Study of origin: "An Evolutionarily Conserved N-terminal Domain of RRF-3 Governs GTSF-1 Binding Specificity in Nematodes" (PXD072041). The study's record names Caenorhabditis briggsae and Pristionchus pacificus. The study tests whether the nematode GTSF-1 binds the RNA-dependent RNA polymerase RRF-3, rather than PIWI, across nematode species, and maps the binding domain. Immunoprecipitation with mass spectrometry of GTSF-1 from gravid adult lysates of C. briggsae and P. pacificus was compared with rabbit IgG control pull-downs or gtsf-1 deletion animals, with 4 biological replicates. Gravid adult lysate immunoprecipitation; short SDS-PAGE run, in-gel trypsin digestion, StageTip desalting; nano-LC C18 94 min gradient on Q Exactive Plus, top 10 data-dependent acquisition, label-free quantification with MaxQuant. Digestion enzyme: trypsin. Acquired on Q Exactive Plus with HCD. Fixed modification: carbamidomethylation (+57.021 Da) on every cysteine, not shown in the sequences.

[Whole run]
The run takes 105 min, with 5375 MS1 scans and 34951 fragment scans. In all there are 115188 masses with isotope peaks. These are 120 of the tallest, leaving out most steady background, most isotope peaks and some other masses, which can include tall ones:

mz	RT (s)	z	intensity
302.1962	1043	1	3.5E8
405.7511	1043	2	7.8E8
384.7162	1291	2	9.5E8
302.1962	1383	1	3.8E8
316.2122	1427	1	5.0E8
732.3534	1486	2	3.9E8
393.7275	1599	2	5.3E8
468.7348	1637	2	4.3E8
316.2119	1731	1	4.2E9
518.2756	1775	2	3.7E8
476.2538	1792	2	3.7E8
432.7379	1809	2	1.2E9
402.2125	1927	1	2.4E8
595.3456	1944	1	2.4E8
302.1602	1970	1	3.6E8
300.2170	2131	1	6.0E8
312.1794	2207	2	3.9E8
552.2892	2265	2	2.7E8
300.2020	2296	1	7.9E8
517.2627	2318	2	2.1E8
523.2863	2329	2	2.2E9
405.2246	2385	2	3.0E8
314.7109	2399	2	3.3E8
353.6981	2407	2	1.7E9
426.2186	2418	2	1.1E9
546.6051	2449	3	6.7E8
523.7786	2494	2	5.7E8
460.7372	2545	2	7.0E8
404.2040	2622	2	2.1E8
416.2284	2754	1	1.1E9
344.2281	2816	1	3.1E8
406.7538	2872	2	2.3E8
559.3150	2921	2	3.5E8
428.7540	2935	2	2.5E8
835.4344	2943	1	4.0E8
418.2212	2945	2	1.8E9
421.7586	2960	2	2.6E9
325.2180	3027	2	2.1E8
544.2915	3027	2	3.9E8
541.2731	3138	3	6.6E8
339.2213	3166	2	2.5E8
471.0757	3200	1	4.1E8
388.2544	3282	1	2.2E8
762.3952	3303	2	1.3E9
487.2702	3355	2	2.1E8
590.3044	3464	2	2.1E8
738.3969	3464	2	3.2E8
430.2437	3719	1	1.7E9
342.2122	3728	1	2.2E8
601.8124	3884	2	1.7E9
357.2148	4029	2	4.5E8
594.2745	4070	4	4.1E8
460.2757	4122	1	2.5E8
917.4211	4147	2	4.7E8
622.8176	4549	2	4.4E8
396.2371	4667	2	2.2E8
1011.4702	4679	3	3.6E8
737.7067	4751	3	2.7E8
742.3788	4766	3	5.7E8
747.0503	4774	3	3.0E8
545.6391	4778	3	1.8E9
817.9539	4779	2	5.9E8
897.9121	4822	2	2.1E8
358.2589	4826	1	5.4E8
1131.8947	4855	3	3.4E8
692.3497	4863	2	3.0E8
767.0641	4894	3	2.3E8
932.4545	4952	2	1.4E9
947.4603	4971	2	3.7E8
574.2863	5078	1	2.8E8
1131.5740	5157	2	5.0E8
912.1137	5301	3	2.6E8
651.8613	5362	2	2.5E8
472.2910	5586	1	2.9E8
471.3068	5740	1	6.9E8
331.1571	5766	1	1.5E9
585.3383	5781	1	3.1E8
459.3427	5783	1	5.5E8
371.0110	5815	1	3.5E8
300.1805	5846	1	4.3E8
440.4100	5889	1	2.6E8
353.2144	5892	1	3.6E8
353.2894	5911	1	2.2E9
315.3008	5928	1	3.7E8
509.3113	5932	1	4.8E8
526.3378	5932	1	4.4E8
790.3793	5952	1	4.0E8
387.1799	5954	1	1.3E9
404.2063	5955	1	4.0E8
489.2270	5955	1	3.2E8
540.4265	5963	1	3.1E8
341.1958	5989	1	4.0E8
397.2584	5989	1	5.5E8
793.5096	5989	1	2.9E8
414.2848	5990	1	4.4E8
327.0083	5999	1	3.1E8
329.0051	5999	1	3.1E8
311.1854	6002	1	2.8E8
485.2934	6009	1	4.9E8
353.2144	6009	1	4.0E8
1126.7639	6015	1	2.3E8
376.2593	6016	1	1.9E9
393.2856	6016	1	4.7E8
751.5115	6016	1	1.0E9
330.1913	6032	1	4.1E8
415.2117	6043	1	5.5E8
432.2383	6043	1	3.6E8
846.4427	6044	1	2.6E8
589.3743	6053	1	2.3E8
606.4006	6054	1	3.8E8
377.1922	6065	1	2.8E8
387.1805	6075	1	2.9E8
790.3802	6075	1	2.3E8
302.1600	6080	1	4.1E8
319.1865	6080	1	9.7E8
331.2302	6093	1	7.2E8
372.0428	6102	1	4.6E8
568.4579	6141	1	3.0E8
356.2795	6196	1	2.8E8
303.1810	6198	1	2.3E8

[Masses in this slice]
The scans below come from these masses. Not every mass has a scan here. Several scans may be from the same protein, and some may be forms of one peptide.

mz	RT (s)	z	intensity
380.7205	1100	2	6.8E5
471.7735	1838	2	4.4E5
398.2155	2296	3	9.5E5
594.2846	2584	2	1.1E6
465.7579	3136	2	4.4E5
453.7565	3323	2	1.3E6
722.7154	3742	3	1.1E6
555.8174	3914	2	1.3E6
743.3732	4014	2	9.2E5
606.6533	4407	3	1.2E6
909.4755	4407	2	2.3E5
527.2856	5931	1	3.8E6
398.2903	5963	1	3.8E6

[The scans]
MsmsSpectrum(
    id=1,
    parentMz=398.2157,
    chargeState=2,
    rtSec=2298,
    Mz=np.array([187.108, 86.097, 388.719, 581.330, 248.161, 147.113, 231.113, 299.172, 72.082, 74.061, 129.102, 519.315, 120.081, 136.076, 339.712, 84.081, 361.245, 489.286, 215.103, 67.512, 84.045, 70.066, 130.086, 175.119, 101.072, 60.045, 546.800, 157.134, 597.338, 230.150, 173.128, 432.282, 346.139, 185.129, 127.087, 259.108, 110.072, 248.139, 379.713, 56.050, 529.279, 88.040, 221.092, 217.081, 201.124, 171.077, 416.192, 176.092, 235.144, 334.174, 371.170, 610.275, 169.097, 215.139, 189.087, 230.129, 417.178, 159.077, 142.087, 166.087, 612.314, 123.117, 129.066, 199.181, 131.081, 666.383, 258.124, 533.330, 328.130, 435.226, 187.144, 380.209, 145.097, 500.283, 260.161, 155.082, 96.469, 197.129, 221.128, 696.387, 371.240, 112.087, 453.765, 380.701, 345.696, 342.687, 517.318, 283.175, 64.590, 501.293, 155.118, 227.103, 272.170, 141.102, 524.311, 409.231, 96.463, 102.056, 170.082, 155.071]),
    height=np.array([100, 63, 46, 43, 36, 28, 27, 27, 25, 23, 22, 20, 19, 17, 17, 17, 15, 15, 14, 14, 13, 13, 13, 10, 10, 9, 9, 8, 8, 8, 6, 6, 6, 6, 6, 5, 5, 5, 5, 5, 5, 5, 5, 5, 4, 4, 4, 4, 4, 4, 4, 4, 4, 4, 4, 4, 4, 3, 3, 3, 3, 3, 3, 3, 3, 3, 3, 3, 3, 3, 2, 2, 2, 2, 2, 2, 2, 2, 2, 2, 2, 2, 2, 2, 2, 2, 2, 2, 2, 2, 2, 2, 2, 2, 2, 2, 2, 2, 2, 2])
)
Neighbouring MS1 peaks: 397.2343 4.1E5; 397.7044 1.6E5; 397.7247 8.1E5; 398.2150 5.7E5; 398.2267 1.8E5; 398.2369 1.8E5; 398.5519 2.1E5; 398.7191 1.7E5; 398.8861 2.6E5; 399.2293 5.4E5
Best hit: DVGYITK (prob. 85%)
Source protein: Inosine-5'-monophosphate dehydrogenase (WBGene00095074, A0A2A6CAQ1, Pristionchus pacificus)
Fragment annotation: Imm-V = 72.08, Imm-T = 74.06, Imm-K-17 = 84.08, Imm-L/I = 86.10, a1 = 88.04, y1-18 = 129.10, y1-17 = 130.09, Imm-Y = 136.08, y1 = 147.11, a2 = 187.11, int(IT-28) = 187.14, int(IT-18) = 197.13, b2 = 215.10, int(IT) = 215.14, int(GY) = 221.09, y2-18 = 230.15, y2 = 248.16, int(GYI) = 334.17, y3 = 361.25, b4-18 = 417.18, int(GYIT) = 435.23, y4 = 524.31, y5 = 581.33

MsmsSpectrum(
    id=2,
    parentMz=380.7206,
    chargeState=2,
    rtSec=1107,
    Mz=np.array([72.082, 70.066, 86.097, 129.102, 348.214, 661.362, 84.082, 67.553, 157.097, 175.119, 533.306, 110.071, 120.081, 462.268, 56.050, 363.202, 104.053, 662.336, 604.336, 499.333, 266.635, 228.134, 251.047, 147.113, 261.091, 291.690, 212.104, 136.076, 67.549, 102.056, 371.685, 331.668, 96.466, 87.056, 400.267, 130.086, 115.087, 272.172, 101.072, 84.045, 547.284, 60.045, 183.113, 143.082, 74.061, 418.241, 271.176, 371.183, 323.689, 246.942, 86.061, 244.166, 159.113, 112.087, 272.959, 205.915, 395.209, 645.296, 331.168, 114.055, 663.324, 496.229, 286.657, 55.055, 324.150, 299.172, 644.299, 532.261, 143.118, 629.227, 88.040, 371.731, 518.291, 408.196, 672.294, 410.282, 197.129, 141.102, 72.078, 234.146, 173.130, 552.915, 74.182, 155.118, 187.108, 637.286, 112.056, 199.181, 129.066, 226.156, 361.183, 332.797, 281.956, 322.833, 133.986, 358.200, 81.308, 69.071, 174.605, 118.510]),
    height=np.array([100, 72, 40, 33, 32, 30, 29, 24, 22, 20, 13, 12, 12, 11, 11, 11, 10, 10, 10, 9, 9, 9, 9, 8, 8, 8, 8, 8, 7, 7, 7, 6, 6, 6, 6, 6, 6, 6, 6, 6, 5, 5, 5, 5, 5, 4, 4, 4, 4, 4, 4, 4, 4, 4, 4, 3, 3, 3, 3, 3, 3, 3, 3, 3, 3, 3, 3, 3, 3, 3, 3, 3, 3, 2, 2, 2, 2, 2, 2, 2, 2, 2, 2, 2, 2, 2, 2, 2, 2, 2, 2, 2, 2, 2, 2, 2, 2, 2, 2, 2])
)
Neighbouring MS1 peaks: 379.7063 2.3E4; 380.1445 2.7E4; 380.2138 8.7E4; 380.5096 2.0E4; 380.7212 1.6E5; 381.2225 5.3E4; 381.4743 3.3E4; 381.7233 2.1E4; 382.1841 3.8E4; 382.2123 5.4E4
Best hit: VGAAVSTR (prob. 99%)
Source protein: Inosine-5'-monophosphate dehydrogenase (WBGene00095074, A0A2A6CAQ1, Pristionchus pacificus)
Fragment annotation: Imm-S = 60.05, Imm-V = 72.08, Imm-T = 74.06, Imm-R-17 = 112.09, a2 = 129.10, b2 = 157.10, y1 = 175.12, b3 = 228.13, a4 = 271.18, b4 = 299.17, y3 = 363.20, y4 = 462.27, y5 = 533.31, y6 = 604.34, y7 = 661.36

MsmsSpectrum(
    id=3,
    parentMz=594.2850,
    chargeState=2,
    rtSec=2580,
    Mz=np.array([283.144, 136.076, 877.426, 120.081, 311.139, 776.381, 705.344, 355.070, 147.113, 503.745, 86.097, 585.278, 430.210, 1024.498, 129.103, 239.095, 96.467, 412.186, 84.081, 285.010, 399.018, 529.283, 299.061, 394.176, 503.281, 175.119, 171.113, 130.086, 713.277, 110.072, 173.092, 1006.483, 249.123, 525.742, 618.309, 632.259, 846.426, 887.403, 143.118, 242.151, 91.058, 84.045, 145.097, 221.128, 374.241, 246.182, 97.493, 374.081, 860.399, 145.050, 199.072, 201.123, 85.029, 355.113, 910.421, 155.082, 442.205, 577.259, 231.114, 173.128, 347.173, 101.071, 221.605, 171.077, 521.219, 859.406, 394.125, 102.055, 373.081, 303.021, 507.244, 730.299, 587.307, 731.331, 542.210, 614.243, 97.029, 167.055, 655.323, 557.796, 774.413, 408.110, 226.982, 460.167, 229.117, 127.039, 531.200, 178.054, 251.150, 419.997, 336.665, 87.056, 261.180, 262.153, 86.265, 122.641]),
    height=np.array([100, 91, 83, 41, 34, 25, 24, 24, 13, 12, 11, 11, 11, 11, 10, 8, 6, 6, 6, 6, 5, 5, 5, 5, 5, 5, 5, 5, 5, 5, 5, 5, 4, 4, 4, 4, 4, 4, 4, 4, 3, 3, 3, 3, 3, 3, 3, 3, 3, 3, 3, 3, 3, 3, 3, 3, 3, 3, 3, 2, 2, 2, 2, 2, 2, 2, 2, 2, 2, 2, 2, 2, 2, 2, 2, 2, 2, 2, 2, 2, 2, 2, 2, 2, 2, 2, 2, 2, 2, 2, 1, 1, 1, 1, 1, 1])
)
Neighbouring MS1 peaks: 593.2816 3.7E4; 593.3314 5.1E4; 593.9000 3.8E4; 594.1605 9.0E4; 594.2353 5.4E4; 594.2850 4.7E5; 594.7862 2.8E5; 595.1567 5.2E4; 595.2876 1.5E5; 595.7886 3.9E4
Best hit: YFTASDEQVK (prob. 99%)
Source protein: Inosine-5'-monophosphate dehydrogenase (WBGene00095074, A0A2A6CAQ1, Pristionchus pacificus)
Fragment annotation: Imm-E-18 = 84.05, Imm-K-17 = 84.08, Imm-Q = 101.07, Imm-E = 102.06, Imm-F = 120.08, y1-18 = 129.10, y1-17 = 130.09, Imm-Y = 136.08, int(TA-28) = 145.10, y1 = 147.11, int(TA-18) = 155.08, int(TA) = 173.09, int(FT-28) = 221.13, int(FT-18) = 231.11, y2 = 246.18, int(FT) = 249.12, a2 = 283.14, b2 = 311.14, y3 = 374.24, b3-18 = 394.18, b3 = 412.19, y8-18^2 = 430.21, int(SDEQ) = 460.17, y4 = 503.28, y9-18^2 = 503.75, precursor-18^2 = 585.28, y5 = 618.31, y6 = 705.34, y7 = 776.38, y8-17 = 860.40, y8 = 877.43, y9-18 = 1006.48, y9 = 1024.50

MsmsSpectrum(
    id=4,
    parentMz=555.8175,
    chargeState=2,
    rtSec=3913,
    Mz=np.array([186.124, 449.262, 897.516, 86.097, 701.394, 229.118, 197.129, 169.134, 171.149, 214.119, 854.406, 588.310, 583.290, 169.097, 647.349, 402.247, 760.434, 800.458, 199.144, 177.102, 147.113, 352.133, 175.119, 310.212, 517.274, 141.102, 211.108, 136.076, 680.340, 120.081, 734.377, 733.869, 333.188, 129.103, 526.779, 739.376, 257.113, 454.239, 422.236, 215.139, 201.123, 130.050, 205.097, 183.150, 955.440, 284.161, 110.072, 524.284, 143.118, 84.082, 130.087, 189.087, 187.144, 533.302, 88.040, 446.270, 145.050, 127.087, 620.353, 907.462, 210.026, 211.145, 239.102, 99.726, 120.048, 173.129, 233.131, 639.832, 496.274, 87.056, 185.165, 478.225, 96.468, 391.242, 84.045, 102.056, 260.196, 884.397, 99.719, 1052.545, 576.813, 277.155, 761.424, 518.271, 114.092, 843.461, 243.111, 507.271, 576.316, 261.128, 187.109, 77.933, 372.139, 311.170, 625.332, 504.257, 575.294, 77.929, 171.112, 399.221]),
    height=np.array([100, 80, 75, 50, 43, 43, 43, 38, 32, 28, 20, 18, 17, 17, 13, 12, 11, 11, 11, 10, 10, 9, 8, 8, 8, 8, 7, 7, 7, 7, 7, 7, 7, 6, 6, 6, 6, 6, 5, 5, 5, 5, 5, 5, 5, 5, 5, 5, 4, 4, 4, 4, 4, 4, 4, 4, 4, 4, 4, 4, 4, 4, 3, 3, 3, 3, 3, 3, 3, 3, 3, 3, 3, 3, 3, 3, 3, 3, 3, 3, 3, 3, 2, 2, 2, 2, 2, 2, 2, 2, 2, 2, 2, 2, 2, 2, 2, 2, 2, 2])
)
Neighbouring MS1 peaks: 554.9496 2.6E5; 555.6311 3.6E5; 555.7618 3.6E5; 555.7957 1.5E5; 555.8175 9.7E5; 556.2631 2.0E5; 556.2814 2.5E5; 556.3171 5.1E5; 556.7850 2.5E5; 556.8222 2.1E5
Best hit: NVPVLADGGIR (prob. 95%)
Source protein: Inosine-5'-monophosphate dehydrogenase (WBGene00095074, A0A2A6CAQ1, Pristionchus pacificus)
Fragment annotation: Imm-L/I = 86.10, a1 = 87.06, Imm-D = 88.04, int(GI-28) = 143.12, int(VP-28) = 169.13, int(GI) = 171.11, y1 = 175.12, a2 = 186.12, int(VP) = 197.13, b2 = 214.12, int(PVL) = 310.21, b3 = 311.17, int(VLAD) = 399.22, y4 = 402.25, y9^2 = 449.26, int(PVLAD) = 496.27, y5 = 517.27, y6 = 588.31, y7 = 701.39, y8 = 800.46, y9 = 897.52

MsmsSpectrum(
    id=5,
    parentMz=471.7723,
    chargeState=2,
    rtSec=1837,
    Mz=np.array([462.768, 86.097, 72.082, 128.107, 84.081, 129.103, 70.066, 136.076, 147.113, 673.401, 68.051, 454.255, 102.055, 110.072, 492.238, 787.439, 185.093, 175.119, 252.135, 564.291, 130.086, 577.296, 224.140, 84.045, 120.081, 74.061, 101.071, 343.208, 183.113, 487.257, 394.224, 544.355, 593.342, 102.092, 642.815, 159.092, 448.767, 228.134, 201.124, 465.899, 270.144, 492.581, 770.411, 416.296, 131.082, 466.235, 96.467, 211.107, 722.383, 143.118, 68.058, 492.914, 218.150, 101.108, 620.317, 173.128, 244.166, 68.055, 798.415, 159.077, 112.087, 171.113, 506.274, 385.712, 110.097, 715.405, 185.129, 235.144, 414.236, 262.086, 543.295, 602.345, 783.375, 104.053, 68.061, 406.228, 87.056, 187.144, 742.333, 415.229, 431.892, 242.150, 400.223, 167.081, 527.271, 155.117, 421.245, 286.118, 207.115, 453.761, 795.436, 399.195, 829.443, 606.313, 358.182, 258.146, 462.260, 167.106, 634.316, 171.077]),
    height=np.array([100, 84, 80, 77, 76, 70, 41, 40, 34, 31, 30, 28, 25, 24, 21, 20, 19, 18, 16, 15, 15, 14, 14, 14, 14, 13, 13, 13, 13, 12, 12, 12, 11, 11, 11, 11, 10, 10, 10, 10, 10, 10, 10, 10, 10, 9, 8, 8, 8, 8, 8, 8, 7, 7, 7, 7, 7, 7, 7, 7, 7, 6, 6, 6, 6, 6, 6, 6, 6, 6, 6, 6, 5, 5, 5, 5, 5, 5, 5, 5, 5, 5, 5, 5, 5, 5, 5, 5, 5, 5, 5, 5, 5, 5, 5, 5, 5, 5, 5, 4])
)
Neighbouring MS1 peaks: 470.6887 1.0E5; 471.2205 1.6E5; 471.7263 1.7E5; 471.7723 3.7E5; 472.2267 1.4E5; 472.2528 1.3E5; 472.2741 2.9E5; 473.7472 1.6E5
Best hit: no peptide assigned

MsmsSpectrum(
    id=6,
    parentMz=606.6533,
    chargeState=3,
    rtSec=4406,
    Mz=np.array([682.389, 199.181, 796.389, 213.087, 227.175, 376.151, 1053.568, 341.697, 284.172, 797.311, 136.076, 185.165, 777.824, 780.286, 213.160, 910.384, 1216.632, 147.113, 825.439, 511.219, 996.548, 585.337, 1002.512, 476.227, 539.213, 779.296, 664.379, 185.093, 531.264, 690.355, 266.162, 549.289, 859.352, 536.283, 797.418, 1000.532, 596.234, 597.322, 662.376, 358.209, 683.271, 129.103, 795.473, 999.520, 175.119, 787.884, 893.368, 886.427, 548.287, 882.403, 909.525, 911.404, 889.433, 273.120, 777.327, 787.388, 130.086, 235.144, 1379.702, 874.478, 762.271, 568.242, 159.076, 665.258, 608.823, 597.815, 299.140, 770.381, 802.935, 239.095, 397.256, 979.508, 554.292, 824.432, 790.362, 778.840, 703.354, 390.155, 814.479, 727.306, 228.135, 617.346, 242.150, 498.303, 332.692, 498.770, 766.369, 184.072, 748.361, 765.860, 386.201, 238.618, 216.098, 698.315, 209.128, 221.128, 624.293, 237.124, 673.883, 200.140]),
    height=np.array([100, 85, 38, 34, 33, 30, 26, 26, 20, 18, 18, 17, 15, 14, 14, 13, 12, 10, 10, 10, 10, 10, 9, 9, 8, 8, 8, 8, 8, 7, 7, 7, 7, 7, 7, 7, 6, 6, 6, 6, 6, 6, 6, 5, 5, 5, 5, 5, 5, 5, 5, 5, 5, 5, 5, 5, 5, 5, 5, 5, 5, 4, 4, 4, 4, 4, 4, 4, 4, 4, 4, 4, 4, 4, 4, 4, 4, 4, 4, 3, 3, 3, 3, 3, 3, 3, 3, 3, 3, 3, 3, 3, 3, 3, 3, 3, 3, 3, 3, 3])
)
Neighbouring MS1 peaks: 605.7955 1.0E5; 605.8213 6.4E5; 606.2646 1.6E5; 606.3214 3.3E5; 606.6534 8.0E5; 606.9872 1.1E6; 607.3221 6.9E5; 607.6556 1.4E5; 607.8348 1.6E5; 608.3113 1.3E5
Best hit: ILPDYYGSNLPSTIHK (prob. 99%)
Source protein: Phosphotransferase (WBGene00112437, A0A2A6CCC2, Pristionchus pacificus)
Fragment annotation: y1-18 = 129.10, y1-17 = 130.09, Imm-Y = 136.08, y1 = 147.11, int(PS) = 185.09, a2 = 199.18, int(NL-28) = 200.14, int(PD) = 213.09, b2 = 227.18, int(NL) = 228.14, y2-18 = 266.16, y2 = 284.17, y6-18^2 = 332.69, y6^2 = 341.70, int(PDY) = 376.15, y3 = 397.26, y4 = 498.30, y14^3 = 531.26, int(PSTIH) = 536.28, int(PDYY) = 539.21, y5 = 585.34, int(PDYYG) = 596.23, y11^2 = 608.82, y6-18 = 664.38, y6 = 682.39, int(PDYYGS) = 683.27, y12^2 = 690.36, y14-18^2 = 787.39, y14-17^2 = 787.88, y7 = 795.47, y14^2 = 796.39, y8 = 909.53, y9 = 996.55, y10 = 1053.57, y11 = 1216.63, y12 = 1379.70
Looks chimeric with: TGGGLYLGLCAK (2+), giving b2 = 159.08, b3 = 216.10, b4 = 273.12, b5 = 386.20, y5 = 548.29, y7 = 824.43

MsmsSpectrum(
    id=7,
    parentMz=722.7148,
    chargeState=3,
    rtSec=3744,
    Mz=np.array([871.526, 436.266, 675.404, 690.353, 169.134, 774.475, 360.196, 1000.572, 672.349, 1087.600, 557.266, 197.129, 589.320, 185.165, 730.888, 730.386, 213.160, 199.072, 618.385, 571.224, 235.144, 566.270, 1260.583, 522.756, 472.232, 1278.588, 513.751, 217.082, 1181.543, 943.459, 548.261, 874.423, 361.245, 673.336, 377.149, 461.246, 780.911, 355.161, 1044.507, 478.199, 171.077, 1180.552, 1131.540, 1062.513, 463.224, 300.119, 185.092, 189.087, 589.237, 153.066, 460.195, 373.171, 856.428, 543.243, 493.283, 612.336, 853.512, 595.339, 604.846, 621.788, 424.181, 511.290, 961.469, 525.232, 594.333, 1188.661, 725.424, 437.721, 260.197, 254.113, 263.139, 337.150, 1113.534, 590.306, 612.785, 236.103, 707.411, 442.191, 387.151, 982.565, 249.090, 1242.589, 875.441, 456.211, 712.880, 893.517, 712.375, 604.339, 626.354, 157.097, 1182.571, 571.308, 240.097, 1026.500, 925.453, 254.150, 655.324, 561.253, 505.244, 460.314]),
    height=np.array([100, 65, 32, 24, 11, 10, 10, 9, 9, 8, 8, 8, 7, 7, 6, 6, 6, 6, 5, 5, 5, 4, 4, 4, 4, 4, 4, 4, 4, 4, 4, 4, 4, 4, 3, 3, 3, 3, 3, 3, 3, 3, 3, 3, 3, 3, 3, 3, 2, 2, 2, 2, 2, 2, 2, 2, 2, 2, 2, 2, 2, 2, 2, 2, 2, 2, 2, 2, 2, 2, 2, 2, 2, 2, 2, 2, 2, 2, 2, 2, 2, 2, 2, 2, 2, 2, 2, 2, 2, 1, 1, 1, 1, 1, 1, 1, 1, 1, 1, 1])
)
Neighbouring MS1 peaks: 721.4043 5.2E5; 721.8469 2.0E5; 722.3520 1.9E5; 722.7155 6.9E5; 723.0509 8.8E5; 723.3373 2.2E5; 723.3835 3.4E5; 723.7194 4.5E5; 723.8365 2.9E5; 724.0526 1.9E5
Best hit: unknown

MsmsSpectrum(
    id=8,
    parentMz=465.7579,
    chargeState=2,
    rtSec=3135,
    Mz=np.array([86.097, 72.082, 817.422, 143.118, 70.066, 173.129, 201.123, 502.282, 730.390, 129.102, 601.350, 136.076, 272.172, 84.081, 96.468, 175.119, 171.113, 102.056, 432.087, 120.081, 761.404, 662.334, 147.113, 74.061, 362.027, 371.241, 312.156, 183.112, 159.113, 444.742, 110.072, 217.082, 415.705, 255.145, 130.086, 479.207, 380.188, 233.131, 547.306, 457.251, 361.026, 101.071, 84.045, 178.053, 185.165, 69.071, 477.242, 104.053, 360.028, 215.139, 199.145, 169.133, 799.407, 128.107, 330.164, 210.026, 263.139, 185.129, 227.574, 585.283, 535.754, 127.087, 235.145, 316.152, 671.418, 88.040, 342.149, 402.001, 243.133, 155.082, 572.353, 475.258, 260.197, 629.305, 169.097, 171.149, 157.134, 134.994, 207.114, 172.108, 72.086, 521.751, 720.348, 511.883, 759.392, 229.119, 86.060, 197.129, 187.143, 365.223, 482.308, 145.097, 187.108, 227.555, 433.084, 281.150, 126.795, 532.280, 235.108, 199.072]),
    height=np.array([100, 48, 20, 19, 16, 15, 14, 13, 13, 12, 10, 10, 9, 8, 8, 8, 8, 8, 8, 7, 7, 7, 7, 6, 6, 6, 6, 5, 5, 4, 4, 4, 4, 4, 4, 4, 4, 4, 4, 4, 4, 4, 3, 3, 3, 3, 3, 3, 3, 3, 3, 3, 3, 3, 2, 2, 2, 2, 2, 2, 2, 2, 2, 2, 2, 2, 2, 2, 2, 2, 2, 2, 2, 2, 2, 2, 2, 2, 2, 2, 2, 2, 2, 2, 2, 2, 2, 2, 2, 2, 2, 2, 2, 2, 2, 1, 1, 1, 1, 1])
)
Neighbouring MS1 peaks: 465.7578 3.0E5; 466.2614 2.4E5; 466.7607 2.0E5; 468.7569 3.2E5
Best hit: ISEVMVPR (prob. 99%)
Source protein: Inosine-5'-monophosphate dehydrogenase (WBGene00095074, A0A2A6CAQ1, Pristionchus pacificus)
Fragment annotation: Imm-P = 70.07, Imm-V = 72.08, Imm-E-18 = 84.05, Imm-L/I = 86.10, Imm-E = 102.06, Imm-M = 104.05, int(VP-28) = 169.13, a2 = 173.13, y1 = 175.12, b2-18 = 183.11, int(VP) = 197.13, int(SE-18) = 199.07, b2 = 201.12, int(SE) = 217.08, int(EV) = 229.12, y4-17^2 = 243.13, y2-17 = 255.15, y2 = 272.17, b3-18 = 312.16, int(SEV) = 316.15, b3 = 330.16, y3 = 371.24, y4 = 502.28, y5 = 601.35, y6 = 730.39, y7-18 = 799.41, y7 = 817.42

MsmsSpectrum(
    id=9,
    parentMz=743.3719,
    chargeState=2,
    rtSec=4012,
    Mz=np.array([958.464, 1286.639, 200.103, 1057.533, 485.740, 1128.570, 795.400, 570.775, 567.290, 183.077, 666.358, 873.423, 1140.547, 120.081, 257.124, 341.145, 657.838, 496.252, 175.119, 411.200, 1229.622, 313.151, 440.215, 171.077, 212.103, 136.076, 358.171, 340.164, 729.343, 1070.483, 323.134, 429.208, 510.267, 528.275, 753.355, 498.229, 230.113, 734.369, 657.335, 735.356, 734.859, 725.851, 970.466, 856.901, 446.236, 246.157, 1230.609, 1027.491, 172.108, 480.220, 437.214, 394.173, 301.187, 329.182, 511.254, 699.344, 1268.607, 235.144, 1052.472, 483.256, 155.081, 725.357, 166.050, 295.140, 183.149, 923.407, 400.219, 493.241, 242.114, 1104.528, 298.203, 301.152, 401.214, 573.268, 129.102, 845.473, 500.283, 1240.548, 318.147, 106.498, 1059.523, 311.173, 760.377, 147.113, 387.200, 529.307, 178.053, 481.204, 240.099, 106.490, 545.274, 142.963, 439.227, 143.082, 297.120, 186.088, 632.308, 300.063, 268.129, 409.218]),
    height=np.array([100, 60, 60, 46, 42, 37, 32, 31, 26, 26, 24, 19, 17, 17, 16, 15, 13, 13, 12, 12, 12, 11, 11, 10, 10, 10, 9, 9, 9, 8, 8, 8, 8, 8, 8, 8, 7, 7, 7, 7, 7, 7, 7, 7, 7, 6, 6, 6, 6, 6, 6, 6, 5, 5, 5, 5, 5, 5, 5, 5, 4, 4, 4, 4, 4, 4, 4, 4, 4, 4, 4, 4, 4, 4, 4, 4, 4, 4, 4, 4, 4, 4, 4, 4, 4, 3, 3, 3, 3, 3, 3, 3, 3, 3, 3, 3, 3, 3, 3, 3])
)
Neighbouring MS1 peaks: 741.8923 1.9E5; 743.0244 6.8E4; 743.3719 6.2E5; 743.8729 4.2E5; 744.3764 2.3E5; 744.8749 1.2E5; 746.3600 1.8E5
Best hit: AQGTAVYEVASYAR (prob. 99%)
Source protein: Inosine-5'-monophosphate dehydrogenase (WBGene00095074, A0A2A6CAQ1, Pristionchus pacificus)
Fragment annotation: Imm-Y = 136.08, a2 = 172.11, y1 = 175.12, b2-17 = 183.08, int(QG) = 186.09, b2 = 200.10, int(GTA-18) = 212.10, int(GTA) = 230.11, b3-17 = 240.10, y2 = 246.16, b3 = 257.12, int(GTAV) = 329.18, b4-18 = 340.16, b4-17 = 341.15, b4 = 358.17, a5 = 401.21, y3 = 409.22, b5-18 = 411.20, b5 = 429.21, y4 = 496.25, a6 = 500.28, b6-18 = 510.27, b6-17 = 511.25, b6 = 528.28, y5 = 567.29, y6 = 666.36, y13-17^2 = 699.34, precursor-18^2 = 734.37, precursor-17^2 = 734.86, precursor-17^2 M+1 = 735.36, y7 = 795.40, y8 = 958.46, y9 = 1057.53, y10 = 1128.57, y11 = 1229.62, y12 = 1286.64

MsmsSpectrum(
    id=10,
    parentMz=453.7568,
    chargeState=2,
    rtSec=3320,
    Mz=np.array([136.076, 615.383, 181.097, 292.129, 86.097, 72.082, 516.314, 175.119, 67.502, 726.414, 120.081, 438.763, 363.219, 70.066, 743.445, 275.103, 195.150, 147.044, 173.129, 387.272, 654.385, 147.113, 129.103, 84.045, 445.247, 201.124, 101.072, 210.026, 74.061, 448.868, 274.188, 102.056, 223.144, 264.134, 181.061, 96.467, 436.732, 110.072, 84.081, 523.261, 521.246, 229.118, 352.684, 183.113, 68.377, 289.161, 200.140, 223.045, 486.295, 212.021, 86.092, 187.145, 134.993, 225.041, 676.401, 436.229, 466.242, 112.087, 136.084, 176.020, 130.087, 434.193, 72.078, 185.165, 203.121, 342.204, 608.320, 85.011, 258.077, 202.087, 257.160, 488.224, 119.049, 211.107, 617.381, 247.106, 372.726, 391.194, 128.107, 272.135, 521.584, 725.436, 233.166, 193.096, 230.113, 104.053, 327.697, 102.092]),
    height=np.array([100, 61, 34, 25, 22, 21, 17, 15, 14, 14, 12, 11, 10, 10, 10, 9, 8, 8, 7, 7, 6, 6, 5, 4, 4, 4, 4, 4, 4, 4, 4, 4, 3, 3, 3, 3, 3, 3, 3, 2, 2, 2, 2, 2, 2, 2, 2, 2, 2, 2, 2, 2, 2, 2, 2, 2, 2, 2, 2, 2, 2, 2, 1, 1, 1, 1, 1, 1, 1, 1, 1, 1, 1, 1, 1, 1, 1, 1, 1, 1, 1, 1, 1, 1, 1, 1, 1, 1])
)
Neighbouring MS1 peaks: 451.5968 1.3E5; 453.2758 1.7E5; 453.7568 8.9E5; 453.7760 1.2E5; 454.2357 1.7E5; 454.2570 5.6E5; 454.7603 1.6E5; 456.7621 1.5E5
Best hit: YQVELVR (prob. 99%)
Source protein: Inosine-5'-monophosphate dehydrogenase (WBGene00095074, A0A2A6CAQ1, Pristionchus pacificus)
Fragment annotation: Imm-V = 72.08, Imm-E-18 = 84.05, Imm-L/I = 86.10, Imm-Q = 101.07, Imm-E = 102.06, Imm-R-17 = 112.09, Imm-Y = 136.08, y1 = 175.12, int(VE-28) = 201.12, int(VE-18) = 211.11, int(VE) = 229.12, y2-17 = 257.16, a2 = 264.13, y2 = 274.19, b2-17 = 275.10, b2 = 292.13, int(VEL) = 342.20, y6-18^2 = 363.22, y3 = 387.27, b3 = 391.19, precursor-17^2 = 445.25, y4 = 516.31, y5 = 615.38, y6-18 = 725.44, y6-17 = 726.41, y6 = 743.45

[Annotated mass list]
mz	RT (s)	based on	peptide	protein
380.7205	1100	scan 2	VGAAVSTR	Inosine-5'-monophosphate dehydrogenase (A0A2A6CAQ1)
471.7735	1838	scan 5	unknown	-
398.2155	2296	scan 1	DVGYITK	Inosine-5'-monophosphate dehydrogenase (A0A2A6CAQ1)
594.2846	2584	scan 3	YFTASDEQVK	Inosine-5'-monophosphate dehydrogenase (A0A2A6CAQ1)
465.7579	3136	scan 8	ISEVMVPR	Inosine-5'-monophosphate dehydrogenase (A0A2A6CAQ1)
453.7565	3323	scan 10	YQVELVR	Inosine-5'-monophosphate dehydrogenase (A0A2A6CAQ1)
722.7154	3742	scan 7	unknown	-
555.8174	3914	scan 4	NVPVLADGGIR	Inosine-5'-monophosphate dehydrogenase (A0A2A6CAQ1)
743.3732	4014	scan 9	AQGTAVYEVASYAR	Inosine-5'-monophosphate dehydrogenase (A0A2A6CAQ1)
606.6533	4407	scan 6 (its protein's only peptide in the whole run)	ILPDYYGSNLPSTIHK	Phosphotransferase (A0A2A6CCC2) (rests on one peptide)
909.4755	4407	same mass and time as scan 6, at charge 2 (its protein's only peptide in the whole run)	ILPDYYGSNLPSTIHK	Phosphotransferase (A0A2A6CCC2) (rests on one peptide)
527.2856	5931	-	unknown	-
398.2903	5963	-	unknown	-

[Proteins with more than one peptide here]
- Scans 1, 2, 3, 4, 8, 9 and 10: 7 peptides of Inosine-5'-monophosphate dehydrogenase (WBGene00095074, A0A2A6CAQ1, Pristionchus pacificus). These scans cover residues 186-193, 257-264, 293-299, 354-367, 370-387 and 443-452 of its 550 residues.